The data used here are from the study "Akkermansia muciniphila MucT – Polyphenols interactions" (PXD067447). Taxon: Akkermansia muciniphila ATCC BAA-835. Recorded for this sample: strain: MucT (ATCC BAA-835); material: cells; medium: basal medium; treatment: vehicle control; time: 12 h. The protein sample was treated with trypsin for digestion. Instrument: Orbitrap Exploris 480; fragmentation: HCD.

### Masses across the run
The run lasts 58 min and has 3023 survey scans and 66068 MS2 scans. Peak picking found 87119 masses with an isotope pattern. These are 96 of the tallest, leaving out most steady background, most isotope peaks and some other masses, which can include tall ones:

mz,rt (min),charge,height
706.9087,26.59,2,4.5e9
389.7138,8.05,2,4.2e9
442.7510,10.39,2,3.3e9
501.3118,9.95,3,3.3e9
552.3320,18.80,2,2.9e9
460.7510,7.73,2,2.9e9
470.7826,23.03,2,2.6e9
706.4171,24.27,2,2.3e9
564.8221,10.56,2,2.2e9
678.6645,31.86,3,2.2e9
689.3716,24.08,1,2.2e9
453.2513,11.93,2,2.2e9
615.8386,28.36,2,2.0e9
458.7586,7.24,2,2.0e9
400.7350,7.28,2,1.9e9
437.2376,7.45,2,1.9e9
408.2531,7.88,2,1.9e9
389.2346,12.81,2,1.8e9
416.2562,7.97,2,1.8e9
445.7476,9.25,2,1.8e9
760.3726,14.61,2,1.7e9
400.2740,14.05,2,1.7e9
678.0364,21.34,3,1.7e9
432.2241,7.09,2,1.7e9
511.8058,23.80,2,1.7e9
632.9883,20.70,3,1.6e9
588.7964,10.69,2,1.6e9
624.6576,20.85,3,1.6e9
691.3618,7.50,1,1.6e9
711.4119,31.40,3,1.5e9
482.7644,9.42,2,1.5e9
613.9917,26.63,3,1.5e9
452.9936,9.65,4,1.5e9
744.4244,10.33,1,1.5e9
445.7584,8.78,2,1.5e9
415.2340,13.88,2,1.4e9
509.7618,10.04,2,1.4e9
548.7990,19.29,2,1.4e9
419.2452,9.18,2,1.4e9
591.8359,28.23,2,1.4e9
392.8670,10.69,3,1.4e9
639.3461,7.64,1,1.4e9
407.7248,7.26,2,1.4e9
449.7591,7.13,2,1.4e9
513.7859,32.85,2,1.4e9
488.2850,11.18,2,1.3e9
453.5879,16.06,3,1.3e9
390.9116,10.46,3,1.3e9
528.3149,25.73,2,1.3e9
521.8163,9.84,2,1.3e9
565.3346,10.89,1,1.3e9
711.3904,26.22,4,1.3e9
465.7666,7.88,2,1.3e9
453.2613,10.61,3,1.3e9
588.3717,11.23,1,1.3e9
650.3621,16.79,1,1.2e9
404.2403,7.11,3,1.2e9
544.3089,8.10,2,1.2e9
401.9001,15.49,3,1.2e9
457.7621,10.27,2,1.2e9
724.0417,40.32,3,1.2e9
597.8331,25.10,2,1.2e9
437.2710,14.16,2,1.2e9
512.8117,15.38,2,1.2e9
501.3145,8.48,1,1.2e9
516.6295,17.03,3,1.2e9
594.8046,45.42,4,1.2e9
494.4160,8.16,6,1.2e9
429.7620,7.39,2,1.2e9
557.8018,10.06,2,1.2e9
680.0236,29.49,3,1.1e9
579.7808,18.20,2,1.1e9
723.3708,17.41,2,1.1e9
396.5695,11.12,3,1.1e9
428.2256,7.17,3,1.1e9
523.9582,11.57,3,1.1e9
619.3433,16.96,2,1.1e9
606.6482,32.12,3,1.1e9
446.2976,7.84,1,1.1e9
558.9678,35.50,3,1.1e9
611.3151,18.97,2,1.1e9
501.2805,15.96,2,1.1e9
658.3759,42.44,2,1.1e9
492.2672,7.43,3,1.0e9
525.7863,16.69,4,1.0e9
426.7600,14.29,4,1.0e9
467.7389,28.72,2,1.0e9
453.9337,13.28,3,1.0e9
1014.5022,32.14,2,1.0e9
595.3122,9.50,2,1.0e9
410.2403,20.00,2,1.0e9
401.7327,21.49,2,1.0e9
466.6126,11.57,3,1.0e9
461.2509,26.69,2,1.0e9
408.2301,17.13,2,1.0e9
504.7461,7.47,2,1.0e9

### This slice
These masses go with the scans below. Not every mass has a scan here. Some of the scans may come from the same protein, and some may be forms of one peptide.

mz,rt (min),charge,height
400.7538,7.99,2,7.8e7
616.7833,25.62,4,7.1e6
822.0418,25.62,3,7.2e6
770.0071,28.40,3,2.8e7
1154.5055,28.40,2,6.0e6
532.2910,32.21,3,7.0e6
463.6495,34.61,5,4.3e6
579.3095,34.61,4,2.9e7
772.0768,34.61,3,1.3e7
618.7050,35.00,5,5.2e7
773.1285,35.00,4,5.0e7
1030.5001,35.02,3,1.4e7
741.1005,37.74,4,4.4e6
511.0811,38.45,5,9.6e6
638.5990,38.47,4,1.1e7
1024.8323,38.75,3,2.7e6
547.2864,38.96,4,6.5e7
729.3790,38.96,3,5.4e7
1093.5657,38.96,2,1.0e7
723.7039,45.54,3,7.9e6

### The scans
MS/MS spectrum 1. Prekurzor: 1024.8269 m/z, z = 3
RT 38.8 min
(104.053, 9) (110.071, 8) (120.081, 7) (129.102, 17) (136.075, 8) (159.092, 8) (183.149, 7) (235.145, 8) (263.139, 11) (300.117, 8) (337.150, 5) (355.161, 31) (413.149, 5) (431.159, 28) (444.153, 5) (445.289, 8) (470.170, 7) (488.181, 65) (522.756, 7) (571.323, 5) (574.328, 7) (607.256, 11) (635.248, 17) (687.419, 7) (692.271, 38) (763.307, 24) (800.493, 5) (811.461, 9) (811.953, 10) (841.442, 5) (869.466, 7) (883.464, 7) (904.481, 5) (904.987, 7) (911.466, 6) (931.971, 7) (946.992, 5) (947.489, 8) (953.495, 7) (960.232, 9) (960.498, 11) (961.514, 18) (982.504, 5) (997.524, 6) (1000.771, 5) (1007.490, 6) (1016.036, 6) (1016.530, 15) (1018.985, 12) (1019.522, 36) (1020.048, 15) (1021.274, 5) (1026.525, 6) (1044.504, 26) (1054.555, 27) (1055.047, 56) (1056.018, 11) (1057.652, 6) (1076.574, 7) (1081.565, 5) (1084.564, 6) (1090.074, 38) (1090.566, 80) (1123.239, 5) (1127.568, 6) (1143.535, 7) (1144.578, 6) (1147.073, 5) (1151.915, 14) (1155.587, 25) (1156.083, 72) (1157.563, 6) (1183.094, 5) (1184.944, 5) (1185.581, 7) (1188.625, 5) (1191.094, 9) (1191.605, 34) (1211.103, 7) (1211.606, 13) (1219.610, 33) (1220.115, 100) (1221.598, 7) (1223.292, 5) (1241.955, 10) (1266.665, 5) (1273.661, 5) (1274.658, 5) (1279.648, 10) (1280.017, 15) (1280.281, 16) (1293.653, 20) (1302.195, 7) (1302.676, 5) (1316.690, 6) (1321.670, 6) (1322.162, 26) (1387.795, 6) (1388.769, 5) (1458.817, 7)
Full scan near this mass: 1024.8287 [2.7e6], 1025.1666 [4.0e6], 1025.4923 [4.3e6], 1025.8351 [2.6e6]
What it could be:
1. [-17.0265]-QSTMGFGAMAADNADYAAMKEKILEAARK	0.99
Peaks accounted for:
y4	445.289
y5	574.328
y6	687.419
y7	800.493
y9	1057.652
y12	1387.795
y13	1458.817
y14^2	811.461
y16^2	904.481
y17^2	961.514
y19^2	1054.555
y20^2	1090.074
y21^2	1155.587
y22^2	1191.094
y23^2	1219.610
y25^2	1321.670
b3	300.117
b4	431.159
b5	488.181
b6	635.248
b7	692.271
b8	763.307
y1-18	129.102
y20-17^2	1081.565
y21-17^2	1147.073
y23-17^2	1211.103
b4-18	413.149
b5-18	470.170
a6	607.256
imm. M	104.053
imm. F	120.081
imm. Y	136.075
y16^2+i	904.987
y19^2+i	1055.047
y23-17^2+i	1211.606

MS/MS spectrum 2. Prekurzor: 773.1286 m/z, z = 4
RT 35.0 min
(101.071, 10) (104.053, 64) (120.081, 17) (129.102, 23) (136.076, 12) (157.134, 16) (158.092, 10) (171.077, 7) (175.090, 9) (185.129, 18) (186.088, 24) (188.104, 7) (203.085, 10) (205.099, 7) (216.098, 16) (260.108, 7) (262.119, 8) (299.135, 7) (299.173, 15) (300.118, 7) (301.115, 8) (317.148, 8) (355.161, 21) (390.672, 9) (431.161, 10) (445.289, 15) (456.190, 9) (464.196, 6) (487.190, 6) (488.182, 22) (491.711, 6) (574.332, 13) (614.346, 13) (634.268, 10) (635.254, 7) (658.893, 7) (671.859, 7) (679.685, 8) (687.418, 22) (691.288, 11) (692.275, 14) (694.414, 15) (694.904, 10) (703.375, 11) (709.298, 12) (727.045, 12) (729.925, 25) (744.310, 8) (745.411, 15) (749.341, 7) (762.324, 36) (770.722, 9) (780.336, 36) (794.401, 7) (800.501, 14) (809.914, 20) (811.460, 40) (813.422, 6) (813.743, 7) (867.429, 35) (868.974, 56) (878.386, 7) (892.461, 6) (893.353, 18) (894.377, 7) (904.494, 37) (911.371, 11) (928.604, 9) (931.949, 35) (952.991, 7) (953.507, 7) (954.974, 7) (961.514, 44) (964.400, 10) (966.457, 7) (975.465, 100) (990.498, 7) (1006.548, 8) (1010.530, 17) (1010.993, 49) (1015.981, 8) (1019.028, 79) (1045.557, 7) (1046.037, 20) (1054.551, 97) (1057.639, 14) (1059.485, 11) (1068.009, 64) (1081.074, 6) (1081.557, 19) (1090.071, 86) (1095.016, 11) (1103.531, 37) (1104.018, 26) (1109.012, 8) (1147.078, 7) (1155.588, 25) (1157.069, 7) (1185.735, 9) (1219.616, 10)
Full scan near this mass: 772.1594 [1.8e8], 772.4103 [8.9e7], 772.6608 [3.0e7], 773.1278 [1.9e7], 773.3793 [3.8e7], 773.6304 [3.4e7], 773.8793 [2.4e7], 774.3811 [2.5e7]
Against scan 1, this peptide measures about 17.03 Da heavier. Shared peaks include that scan's y9, y14^2, y16^2, y17^2, y19^2, y20^2, y21^2 and y23^2. Shifted by that mass: that scan's b3 to 317.148, b7 to 709.298, b8 to 780.336.
What it could be:
1. QSTMGFGAMAADNADYAAMKEKILEAARK	0.99
Peaks accounted for:
y4	445.289
y5	574.332
y6	687.418
y7	800.501
y8	928.604
y9	1057.639
y10	1185.735
y11^2	658.893
y12^2	694.414
y13^2	729.925
y14^2	811.460
y15^2	868.974
y16^2	904.494
y17^2	961.514
y18^2	1019.028
y18^3	679.685
y19^2	1054.551
y19^3	703.375
y20^2	1090.071
y20^3	727.045
y21^2	1155.588
y21^3	770.722
y22^3	794.401
y23^2	1219.616
y23^3	813.422
b2	216.098
b3	317.148
b7	709.298
b8	780.336
b9	911.371
y1-18	129.102
y17-17^2	952.991
y19-17^2	1046.037
y20-18^2	1081.074
y20-17^2	1081.557
y21-17^2	1147.078
b3-18	299.135
b3-17	300.118
b4-17	431.161
b5-17	488.182
b6-18	634.268
b6-17	635.254
b7-18	691.288
b7-17	692.275
b8-18	762.324
b10-18	964.400
a1	101.071
a2	188.104
int NA-28	158.092
int AM-28	175.090
int NA	186.088
int AM	203.085
int GF	205.099
int GAM	260.108
int GFG	262.119
int ADN	301.115
imm. M	104.053
imm. F	120.081
imm. Y	136.076

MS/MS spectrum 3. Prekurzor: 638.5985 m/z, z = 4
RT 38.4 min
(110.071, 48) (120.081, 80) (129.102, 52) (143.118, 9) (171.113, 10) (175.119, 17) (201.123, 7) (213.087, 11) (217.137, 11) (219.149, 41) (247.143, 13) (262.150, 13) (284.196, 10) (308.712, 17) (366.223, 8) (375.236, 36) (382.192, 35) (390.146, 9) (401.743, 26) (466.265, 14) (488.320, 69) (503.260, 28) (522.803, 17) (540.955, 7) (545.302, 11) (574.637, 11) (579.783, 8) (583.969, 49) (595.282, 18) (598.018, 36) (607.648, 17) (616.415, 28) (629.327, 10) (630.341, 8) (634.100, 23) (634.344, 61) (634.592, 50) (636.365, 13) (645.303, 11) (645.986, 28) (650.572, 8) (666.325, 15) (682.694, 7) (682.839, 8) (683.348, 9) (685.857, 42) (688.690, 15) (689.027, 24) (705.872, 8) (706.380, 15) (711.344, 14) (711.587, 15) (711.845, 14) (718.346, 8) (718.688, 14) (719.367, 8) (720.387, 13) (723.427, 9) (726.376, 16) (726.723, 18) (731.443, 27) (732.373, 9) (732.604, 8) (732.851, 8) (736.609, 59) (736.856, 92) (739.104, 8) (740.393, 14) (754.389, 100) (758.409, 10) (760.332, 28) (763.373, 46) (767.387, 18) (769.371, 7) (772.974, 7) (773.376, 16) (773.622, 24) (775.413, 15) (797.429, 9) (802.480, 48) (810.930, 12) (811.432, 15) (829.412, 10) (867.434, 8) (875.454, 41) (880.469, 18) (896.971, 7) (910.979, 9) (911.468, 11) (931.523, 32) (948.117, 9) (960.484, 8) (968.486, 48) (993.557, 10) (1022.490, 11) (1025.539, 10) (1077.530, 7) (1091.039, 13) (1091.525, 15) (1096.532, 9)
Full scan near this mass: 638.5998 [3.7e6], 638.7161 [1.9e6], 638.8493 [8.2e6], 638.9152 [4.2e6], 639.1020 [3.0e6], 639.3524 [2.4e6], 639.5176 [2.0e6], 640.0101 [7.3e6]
What it could be:
1. MLERDDLERIVHLEADKLISR	0.99
Peaks accounted for:
y1	175.119
y2	262.150
y3	375.236
y4	488.320
y5	616.415
y5^2	308.712
y6	731.443
y6^2	366.223
y7	802.480
y7^2	401.743
y8	931.523
y8^2	466.265
y9^2	522.803
y15^3	598.018
y16^3	636.365
y18^4	545.302
b5	645.303
b6	760.332
b9^2	579.783
b11^2	685.857
b12^2	754.389
b12^3	503.260
b13^2	810.930
b13^3	540.955
b14^2	875.454
b14^3	583.969
b15^2	910.979
b15^3	607.648
b16^2	968.486
b16^3	645.986
b17^3	688.690
a2	217.137
precursor-18^4	634.100
precursor-17^4	634.344
int IS	201.123
imm. H	110.071
precursor-17^4+i	634.592
b17^3+i	689.027
b13^2+i	811.432

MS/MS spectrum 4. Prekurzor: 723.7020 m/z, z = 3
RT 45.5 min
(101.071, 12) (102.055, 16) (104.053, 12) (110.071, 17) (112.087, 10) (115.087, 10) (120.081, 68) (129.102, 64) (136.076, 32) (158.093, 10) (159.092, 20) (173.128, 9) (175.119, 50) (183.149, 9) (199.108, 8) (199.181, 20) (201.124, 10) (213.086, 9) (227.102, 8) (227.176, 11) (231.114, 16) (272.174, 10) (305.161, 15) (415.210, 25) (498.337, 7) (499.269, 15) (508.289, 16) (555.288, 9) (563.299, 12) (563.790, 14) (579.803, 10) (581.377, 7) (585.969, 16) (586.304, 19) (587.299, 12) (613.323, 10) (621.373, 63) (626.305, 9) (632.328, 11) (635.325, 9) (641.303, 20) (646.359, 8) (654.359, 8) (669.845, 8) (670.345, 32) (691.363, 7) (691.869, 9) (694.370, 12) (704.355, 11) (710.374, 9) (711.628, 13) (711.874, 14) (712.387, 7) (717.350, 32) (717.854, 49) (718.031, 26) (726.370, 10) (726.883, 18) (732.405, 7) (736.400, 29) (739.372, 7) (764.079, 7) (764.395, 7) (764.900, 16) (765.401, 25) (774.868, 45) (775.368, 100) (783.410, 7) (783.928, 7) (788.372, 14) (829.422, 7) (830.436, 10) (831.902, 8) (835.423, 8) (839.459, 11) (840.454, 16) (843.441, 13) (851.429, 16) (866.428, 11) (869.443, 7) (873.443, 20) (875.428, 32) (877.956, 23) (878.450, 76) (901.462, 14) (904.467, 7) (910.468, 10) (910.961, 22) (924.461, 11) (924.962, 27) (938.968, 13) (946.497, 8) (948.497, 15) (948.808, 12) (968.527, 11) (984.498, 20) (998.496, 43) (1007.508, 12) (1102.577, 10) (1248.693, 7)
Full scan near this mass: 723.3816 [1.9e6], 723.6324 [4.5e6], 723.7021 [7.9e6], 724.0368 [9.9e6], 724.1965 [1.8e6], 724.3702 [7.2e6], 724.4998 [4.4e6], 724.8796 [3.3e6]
What it could be:
1. [-17.0265]-QFRPEFLNRFDDISVFR	0.99
Peaks accounted for:
y1	175.119
y4	508.289
y5	621.373
y6	736.400
y7	851.429
y8	998.496
y11^2	691.363
y12^2	764.900
y13^2	829.422
y14^2	877.956
b3	415.210
b5	641.303
b6	788.372
b7	901.462
b9^2	586.304
b11^2	717.350
b12^2	774.868
b15^2	924.461
y1-17	158.093
y2-17	305.161
y10-17^2	626.305
y14-17^2	869.443
a2	231.114
precursor-17^3	718.031
imm. Q	101.071
imm. E	102.055
imm. R-17	112.087
imm. F	120.081
y11^2+i	691.869
b11^2+i	717.854
y12^2+i	765.401

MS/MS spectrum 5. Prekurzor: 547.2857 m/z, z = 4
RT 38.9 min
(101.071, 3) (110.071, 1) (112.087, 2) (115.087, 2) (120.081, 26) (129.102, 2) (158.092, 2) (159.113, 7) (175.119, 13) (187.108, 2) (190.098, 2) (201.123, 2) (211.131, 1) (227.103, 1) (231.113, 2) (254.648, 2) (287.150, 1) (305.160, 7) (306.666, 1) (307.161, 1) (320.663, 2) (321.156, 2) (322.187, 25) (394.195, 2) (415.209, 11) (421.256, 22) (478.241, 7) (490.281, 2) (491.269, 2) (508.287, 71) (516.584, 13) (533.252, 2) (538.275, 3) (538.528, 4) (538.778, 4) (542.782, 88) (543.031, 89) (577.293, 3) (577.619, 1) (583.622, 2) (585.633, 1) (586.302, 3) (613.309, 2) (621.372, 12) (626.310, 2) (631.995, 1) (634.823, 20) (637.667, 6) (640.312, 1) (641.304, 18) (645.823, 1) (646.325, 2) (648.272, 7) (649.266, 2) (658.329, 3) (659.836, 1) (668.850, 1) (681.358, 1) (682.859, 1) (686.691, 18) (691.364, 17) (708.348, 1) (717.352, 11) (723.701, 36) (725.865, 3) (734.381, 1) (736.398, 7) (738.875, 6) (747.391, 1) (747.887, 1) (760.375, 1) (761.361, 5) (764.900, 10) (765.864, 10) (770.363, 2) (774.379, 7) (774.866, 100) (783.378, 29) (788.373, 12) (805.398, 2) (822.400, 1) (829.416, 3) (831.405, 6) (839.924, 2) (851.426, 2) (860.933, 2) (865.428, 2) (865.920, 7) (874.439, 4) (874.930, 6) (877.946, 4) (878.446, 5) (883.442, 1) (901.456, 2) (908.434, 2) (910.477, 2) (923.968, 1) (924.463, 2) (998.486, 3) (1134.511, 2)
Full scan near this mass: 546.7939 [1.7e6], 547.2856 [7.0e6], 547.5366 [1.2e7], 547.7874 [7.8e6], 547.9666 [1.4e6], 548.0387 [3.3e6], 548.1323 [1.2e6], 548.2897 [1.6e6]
Compared with scan 4, this peptide measures about 17.03 Da heavier. Shared peaks include scan 4's y5, y6, y7, y8, y11^2, y12^2, y13^2 and y14^2. Moved by the same mass, divided by the ion's charge: scan 4's b5 to 658.329, b6 to 805.398, b11^2 to 725.865, b12^2 to 783.378.
What it could be:
1. QFRPEFLNRFDDISVFR	0.99
Peaks accounted for:
y1	175.119
y2	322.187
y3	421.256
y3^2	211.131
y4	508.287
y4^2	254.648
y5	621.372
y6	736.398
y7	851.426
y8	998.486
y10^2	634.823
y11^2	691.364
y12^2	764.900
y13^2	829.416
y14^2	877.946
y14^3	585.633
y15^3	637.667
y16^3	686.691
b5	658.329
b6	805.398
b11^2	725.865
b12^2	783.378
b13^2	839.924
b14^2	883.442
y1-17	158.092
y2-17	305.160
y4-18	490.281
y10-17^2	626.310
b3-17	415.209
b5-17	641.304
b5-18^2	320.663
b5-17^2	321.156
b6-17	788.373
b6-18^2	394.195
b7-17	901.456
b9-17^2	586.302
b10-17^2	659.836
b11-17^2	717.352
b12-18^2	774.379
b12-17^2	774.866
b13-17^2	831.405
b14-18^2	874.439
b14-17^2	874.930
b15-18^2	923.968
b15-17^2	924.463
a1	101.071
precursor-18^4	542.782
precursor-17^4	543.031
int SV-28	159.113
int SV	187.108
int IS	201.123
int PE	227.103
imm. R-17	112.087
imm. F	120.081
y14^2+i	878.446

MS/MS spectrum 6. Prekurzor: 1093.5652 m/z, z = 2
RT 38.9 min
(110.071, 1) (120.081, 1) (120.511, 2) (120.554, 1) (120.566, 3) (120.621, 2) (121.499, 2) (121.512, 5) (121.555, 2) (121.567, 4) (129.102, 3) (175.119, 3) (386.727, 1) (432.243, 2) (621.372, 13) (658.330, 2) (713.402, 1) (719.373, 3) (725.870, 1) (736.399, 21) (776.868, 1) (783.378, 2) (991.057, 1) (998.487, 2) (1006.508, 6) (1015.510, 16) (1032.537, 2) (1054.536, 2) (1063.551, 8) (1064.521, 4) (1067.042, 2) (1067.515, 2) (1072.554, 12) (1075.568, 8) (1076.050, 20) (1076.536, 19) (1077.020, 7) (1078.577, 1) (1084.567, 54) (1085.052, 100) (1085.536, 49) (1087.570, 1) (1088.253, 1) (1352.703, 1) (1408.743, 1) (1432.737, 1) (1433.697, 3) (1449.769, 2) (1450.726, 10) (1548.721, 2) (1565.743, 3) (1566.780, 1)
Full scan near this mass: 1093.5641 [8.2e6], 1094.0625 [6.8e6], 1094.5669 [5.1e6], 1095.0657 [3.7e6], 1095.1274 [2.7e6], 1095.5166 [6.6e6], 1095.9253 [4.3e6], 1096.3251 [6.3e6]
Same neutral mass as scan 5, in a different charge state and at about the same time. Recurring here: scan 5's b5, b11^2, b12^2, y1, y5, y6 and y8.
What it could be:
1. QFRPEFLNRFDDISVFR	0.90
Peaks accounted for:
y1	175.119
y5	621.372
y6	736.399
y8	998.487
b5	658.330
b8	1032.537
b11	1450.726
b11^2	725.870
b12	1565.743
b12^2	783.378
b16^2	1006.508
y6-17	719.373
b8-17	1015.510
b11-17	1433.697
b12-17	1548.721
precursor-18^2	1084.567
precursor-17^2	1085.052
imm. F	120.081

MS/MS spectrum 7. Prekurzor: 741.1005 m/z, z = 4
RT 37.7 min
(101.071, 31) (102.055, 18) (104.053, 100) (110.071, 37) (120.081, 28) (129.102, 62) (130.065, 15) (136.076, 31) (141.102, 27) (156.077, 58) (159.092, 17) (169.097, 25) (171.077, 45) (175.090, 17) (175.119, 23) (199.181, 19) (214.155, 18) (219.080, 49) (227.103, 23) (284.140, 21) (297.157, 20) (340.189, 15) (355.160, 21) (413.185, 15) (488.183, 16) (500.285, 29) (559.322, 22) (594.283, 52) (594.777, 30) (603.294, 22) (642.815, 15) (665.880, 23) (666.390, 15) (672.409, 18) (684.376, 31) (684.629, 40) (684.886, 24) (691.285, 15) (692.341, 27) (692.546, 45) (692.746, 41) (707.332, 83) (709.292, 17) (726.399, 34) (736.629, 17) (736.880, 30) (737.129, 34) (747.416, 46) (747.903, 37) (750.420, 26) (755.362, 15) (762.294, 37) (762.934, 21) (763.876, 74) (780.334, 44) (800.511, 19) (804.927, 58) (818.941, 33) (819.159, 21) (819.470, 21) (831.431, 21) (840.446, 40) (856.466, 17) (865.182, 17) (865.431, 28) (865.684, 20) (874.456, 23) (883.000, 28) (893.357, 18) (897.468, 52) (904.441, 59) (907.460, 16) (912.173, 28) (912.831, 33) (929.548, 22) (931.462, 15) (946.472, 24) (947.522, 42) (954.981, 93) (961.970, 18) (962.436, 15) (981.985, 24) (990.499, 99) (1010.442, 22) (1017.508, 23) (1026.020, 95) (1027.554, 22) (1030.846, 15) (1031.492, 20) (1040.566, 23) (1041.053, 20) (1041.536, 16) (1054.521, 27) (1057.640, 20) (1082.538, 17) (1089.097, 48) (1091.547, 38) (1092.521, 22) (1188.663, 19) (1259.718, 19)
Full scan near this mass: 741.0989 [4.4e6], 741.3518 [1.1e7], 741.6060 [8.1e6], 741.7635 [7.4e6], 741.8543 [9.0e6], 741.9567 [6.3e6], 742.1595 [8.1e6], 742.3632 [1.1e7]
Relative to scan 2, the neutral mass is about 128.11 Da lighter. Recurring here: that scan's b7 and b8. Shifted by that mass, divided by the ion's charge: scan 2's y10 to 1057.640 (y9 here), y13^2 to 665.880 (y12^2 here), y14^2 to 747.416 (y13^2 here), y15^2 to 804.927 (y14^2 here), y16^2 to 840.446 (y15^2 here).
What it could be:
1. QSTMGFGAMAADNADYAAMKEKILEAAR	0.90
Peaks accounted for:
y1	175.119
y5	559.322
y6	672.409
y7	800.511
y8	929.548
y9	1057.640
y10	1188.663
y11	1259.718
y12^2	665.880
y13^2	747.416
y14^2	804.927
y15^2	840.446
y16^2	897.468
y17^2	954.981
y18^2	990.499
y19^2	1026.020
y20^2	1091.547
b7	709.292
b8	780.334
y15-18^2	831.431
y17-17^2	946.472
y18-17^2	981.985
y19-17^2	1017.508
y20-18^2	1082.538
b5-17	488.183
b7-18	691.285
b9-18	893.357
a1	101.071
imm. E	102.055
imm. M	104.053
imm. F	120.081
imm. Y	136.076

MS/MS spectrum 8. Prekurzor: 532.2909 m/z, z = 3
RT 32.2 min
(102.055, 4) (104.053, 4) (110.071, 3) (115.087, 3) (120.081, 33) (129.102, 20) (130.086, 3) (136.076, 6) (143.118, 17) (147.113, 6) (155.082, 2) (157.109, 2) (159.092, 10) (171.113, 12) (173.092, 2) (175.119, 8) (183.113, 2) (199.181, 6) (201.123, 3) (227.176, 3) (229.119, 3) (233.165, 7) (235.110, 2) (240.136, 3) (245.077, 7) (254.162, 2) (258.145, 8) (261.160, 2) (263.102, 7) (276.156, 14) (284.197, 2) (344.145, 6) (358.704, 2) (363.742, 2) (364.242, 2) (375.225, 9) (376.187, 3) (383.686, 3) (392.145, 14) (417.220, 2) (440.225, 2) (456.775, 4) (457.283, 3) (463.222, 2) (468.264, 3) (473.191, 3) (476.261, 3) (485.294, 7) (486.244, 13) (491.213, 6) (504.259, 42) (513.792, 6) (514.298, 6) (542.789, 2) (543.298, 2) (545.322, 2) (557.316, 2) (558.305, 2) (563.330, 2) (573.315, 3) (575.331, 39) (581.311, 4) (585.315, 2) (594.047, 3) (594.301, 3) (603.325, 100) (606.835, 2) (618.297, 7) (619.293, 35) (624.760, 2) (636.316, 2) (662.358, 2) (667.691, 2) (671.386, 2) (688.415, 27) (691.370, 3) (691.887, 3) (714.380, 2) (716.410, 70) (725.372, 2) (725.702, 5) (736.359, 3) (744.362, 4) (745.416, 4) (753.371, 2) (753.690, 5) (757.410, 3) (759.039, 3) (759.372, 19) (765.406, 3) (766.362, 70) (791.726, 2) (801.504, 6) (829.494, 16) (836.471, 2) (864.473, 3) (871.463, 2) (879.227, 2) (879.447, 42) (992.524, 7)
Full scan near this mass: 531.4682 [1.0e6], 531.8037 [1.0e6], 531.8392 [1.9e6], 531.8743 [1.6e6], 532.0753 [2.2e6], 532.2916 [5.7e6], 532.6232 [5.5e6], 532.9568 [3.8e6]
What it could be:
1. RPYSVILFDEVEK	0.99
Peaks accounted for:
y1	147.113
y2	276.156
y3	375.225
y5	619.293
y6	766.362
y6^2	383.686
y7	879.447
y7^2	440.225
y8	992.524
b2	254.162
b3	417.220
b4	504.259
b5	603.325
b6	716.410
b6^2	358.704
b7	829.494
y1-18	129.102
y1-17	130.086
y2-18	258.145
y10-17^2	581.311
b4-18	486.244
b5-18	585.315
a4	476.261
a5	575.331
a6	688.415
a7	801.504
int IL-28	199.181
int EV-28	201.123
int IL	227.176
int EV	229.119
int LF-28	233.165
int DE	245.077
int LF	261.160
int FD	263.102
int DEV	344.145
int LFD	376.187
int FDE	392.145
int DEVE	473.191
int FDEV	491.213
imm. E	102.055
imm. F	120.081
imm. Y	136.076

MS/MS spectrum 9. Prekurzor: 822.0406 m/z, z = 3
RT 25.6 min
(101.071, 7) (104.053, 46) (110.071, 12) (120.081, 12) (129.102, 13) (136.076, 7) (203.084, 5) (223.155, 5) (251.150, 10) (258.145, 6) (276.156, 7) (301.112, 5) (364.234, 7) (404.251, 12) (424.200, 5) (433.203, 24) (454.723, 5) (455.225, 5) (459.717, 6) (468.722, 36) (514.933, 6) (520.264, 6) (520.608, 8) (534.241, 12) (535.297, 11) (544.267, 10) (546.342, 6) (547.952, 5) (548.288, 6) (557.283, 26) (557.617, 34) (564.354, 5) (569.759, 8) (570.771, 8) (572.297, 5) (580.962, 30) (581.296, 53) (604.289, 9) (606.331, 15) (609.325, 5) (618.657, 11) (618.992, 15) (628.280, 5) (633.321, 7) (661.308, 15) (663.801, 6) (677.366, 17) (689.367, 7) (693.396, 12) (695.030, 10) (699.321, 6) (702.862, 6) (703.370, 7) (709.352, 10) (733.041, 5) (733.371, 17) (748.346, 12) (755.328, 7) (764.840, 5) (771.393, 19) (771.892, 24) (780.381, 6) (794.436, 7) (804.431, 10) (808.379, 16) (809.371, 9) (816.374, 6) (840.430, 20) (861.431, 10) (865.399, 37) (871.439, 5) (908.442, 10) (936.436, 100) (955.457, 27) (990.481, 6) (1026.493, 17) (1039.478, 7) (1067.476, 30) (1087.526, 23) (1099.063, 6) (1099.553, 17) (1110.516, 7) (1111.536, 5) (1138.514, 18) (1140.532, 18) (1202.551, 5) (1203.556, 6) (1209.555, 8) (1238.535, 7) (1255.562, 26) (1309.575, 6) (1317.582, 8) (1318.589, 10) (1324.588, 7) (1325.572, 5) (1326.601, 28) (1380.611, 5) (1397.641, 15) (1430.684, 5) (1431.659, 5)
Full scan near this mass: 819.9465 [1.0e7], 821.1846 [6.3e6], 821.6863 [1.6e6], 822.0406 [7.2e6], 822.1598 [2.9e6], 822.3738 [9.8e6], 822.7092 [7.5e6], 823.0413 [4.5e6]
What it could be:
1. RQSTMGFGAMAADNADYAAMKEK	0.99
Peaks accounted for:
y2	276.156
y3	404.251
y4	535.297
y5	606.331
y6	677.366
y7	840.430
y8	955.457
y9	1026.493
y10	1140.532
y10^2	570.771
y11	1255.562
y11^2	628.280
y12	1326.601
y12^2	663.801
y13	1397.641
y13^2	699.321
y14^2	764.840
b5	604.289
b6	661.308
b7	808.379
b8	865.399
b8^2	433.203
b9	936.436
b9^2	468.722
b10	1067.476
b10^2	534.241
b11	1138.514
b11^2	569.759
b12	1209.555
b13	1324.588
b15^2	755.328
y1-18	129.102
y2-18	258.145
y11-17	1238.535
y12-17	1309.575
y13-17	1380.611
b8-18^2	424.200
b9-18^2	459.717
a7	780.381
a9	908.442
a10	1039.478
a11	1110.516
precursor-17^3	816.374
int AM	203.084
int ADN	301.112
imm. Q	101.071
imm. M	104.053
imm. F	120.081
imm. Y	136.076
Another precursor seems to contribute: ERVPSGMHARPSVHQALLDDPELDEEISR, 4+, precursor 821.66. Ions: y5 633.321, y6 748.346, y7 861.431, y8 990.481, y9 1087.526, y10 1202.551, y11 1317.582

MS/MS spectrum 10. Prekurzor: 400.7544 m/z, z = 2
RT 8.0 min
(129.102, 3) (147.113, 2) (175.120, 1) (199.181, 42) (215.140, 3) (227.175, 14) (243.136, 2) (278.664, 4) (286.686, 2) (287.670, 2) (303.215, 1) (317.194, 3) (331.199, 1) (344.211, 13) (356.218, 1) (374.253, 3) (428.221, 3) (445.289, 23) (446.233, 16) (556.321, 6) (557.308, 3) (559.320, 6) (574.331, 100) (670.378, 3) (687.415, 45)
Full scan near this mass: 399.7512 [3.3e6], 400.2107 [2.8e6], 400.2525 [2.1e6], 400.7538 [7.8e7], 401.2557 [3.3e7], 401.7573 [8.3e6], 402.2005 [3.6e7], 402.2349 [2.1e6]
Against scan 2, this peptide measures about 2288.99 Da lighter. The peaks in common include scan 2's y4, y5 and y6.
What it could be:
1. ILEAARK	0.85
2. LLEAARK	0.10
I/L variants: identical fragment masses.
Peaks accounted for under the best match:
y1	147.113
y2	303.215
y3	374.253
y4	445.289
y5	574.331
y5^2	287.670
y6	687.415
y6^2	344.211
b2	227.175
b3	356.218
y1-18	129.102
y5-18	556.321
y5-17	557.308
y5-18^2	278.664
a2	199.181
int LE-28	215.140
int LE	243.136

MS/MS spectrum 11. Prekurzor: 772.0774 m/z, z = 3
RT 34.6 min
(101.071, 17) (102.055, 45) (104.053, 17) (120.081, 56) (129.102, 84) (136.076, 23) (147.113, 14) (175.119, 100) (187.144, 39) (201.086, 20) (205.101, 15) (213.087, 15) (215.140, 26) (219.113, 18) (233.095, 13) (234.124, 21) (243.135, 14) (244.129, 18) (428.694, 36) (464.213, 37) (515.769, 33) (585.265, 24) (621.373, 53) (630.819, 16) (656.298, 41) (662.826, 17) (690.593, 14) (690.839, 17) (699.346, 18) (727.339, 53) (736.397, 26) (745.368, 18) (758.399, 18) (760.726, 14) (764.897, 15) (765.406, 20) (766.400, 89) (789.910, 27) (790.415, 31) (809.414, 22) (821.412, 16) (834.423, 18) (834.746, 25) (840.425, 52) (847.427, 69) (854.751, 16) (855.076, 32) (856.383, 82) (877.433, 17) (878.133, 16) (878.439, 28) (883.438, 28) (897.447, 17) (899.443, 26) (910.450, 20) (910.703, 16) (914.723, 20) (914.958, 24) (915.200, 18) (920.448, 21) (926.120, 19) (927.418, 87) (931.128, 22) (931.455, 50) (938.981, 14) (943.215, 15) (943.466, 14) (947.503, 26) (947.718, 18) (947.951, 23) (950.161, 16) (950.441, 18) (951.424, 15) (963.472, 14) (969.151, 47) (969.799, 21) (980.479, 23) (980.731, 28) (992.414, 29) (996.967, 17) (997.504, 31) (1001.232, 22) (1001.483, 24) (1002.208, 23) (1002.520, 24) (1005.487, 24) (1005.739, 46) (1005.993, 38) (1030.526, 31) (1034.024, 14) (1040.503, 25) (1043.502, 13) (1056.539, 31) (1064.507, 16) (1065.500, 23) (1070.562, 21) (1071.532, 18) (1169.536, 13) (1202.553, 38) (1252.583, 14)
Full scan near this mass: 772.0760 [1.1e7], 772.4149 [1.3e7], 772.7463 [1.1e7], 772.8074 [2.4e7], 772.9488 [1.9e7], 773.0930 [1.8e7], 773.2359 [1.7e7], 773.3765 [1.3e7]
Compared with scan 6, the neutral mass is about 128.09 Da heavier. Recurring here: scan 6's y1, y5 and y6. Moved by the same mass, divided by the ion's charge: scan 6's b11^2 to 789.910 (b12^2 here), b12^2 to 847.427 (b13^2 here), b16^2 to 1070.562 (b17^2 here).
What it could be:
1. KQFRPEFLNRFDDISVFR	0.90
Peaks accounted for:
y1	175.119
y5	621.373
y6	736.397
y12^2	764.897
b12^2	789.910
b13^2	847.427
b15^2	947.503
b17^2	1070.562
y8-18	980.479
b2-18^2	120.081
b15-17^2	938.981
precursor-17^3	766.400
imm. Q	101.071
imm. E	102.055
b12^2+i	790.415

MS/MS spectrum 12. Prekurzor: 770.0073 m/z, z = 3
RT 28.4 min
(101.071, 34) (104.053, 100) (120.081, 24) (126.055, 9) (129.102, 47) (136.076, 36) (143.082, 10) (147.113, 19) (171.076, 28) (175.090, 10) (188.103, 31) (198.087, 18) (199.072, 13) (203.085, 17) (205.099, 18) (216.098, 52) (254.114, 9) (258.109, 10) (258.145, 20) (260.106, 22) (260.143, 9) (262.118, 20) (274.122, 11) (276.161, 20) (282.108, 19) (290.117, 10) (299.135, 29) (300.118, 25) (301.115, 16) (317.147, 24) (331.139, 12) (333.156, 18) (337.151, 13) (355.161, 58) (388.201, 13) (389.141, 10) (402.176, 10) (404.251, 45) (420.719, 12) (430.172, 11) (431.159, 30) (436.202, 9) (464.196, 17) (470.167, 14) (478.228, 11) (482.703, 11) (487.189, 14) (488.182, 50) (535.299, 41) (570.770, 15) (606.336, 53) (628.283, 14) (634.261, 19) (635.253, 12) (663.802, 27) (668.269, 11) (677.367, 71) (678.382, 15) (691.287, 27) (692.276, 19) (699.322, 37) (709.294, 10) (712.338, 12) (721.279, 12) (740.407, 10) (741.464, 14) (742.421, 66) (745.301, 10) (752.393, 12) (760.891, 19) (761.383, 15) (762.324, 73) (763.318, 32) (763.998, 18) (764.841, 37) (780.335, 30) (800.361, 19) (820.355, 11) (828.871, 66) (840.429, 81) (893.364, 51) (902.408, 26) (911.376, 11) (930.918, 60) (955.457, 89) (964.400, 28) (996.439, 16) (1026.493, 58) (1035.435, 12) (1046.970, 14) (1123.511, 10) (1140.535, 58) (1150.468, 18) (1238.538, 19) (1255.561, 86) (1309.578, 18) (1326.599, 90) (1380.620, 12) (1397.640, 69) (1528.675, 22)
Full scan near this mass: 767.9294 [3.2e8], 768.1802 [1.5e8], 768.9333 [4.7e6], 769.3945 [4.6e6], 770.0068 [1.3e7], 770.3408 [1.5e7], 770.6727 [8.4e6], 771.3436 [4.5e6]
Compared with scan 9, the neutral mass is about 156.10 Da lighter. Shared peaks include that scan's y10^2, y11, y11^2, y12, y12^2, y13, y13^2 and y14^2. Shifted by that mass: that scan's b8 to 709.294 (b7 here), b9 to 780.335 (b8 here), b10 to 911.376 (b9 here).
What it could be:
1. QSTMGFGAMAADNADYAAMKEK	0.99
Peaks accounted for:
y1	147.113
y3	404.251
y5	606.336
y6	677.367
y7	840.429
y7^2	420.719
y8	955.457
y8^2	478.228
y9	1026.493
y10	1140.535
y10^2	570.770
y11	1255.561
y11^2	628.283
y12	1326.599
y12^2	663.802
y13	1397.640
y13^2	699.322
y14	1528.675
y14^2	764.841
y15^2	800.361
y16^2	828.871
y17^2	902.408
y18^2	930.918
y19^2	996.439
y20^2	1046.970
b2	216.098
b3	317.147
b7	709.294
b8	780.335
b9	911.376
y1-18	129.102
y2-18	258.145
y10-17	1123.511
y11-17	1238.538
y12-17	1309.578
y13-17	1380.620
y16-17^2	820.355
b2-18	198.087
b2-17	199.072
b3-18	299.135
b3-17	300.118
b4-18	430.172
b4-17	431.159
b5-17	488.182
b6-18	634.261
b6-17	635.253
b7-18	691.287
b7-17	692.276
b8-18	762.324
b9-18	893.364
b10-18	964.400
b11-18	1035.435
b12-18	1150.468
a1	101.071
a2	188.103
precursor-18^3	763.998
int AA	143.082
int AM-28	175.090
int AM	203.085
int GF	205.099
int AAD	258.109
int GAM	260.106
int MK	260.143
int GFG	262.118
int AMA	274.122
int TMG	290.117
int ADN	301.115
int GFGA	333.156
imm. M	104.053
imm. F	120.081
imm. Y	136.076

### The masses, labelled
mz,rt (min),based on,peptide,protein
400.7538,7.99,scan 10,ILEAARK,ATPase AAA-2 domain protein (B2ULB6)
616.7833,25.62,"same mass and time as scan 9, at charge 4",RQSTMGFGAMAADNADYAAMKEK,ATPase AAA-2 domain protein (B2ULB6)
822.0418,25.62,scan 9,RQSTMGFGAMAADNADYAAMKEK,ATPase AAA-2 domain protein (B2ULB6)
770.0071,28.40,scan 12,QSTMGFGAMAADNADYAAMKEK,ATPase AAA-2 domain protein (B2ULB6)
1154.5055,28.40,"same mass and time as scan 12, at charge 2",QSTMGFGAMAADNADYAAMKEK,ATPase AAA-2 domain protein (B2ULB6)
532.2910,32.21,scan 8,RPYSVILFDEVEK,ATPase AAA-2 domain protein (B2ULB6)
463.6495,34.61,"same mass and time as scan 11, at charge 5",KQFRPEFLNRFDDISVFR,ATPase AAA-2 domain protein (B2ULB6)
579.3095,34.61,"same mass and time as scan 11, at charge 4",KQFRPEFLNRFDDISVFR,ATPase AAA-2 domain protein (B2ULB6)
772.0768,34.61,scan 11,KQFRPEFLNRFDDISVFR,ATPase AAA-2 domain protein (B2ULB6)
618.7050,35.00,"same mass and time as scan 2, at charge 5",QSTMGFGAMAADNADYAAMKEKILEAARK,ATPase AAA-2 domain protein (B2ULB6)
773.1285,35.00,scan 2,QSTMGFGAMAADNADYAAMKEKILEAARK,ATPase AAA-2 domain protein (B2ULB6)
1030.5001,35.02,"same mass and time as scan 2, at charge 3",QSTMGFGAMAADNADYAAMKEKILEAARK,ATPase AAA-2 domain protein (B2ULB6)
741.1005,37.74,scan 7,QSTMGFGAMAADNADYAAMKEKILEAAR,ATPase AAA-2 domain protein (B2ULB6)
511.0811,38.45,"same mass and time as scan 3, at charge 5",MLERDDLERIVHLEADKLISR,ATPase AAA-2 domain protein (B2ULB6)
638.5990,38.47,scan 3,MLERDDLERIVHLEADKLISR,ATPase AAA-2 domain protein (B2ULB6)
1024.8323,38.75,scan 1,[-17.0265]-QSTMGFGAMAADNADYAAMKEKILEAARK,ATPase AAA-2 domain protein (B2ULB6)
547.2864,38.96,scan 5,QFRPEFLNRFDDISVFR,ATPase AAA-2 domain protein (B2ULB6)
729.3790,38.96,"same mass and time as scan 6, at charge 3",QFRPEFLNRFDDISVFR,ATPase AAA-2 domain protein (B2ULB6)
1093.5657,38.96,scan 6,QFRPEFLNRFDDISVFR,ATPase AAA-2 domain protein (B2ULB6)
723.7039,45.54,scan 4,[-17.0265]-QFRPEFLNRFDDISVFR,ATPase AAA-2 domain protein (B2ULB6)

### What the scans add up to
- Scans 1, 2, 3, 4, 5, 6, 7, 8, 9, 10, 11 and 12: 9 peptides of ATPase AAA-2 domain protein (Amuc_0059, B2ULB6). These scans cover residues 638-650 and 696-763 of its 860 residues.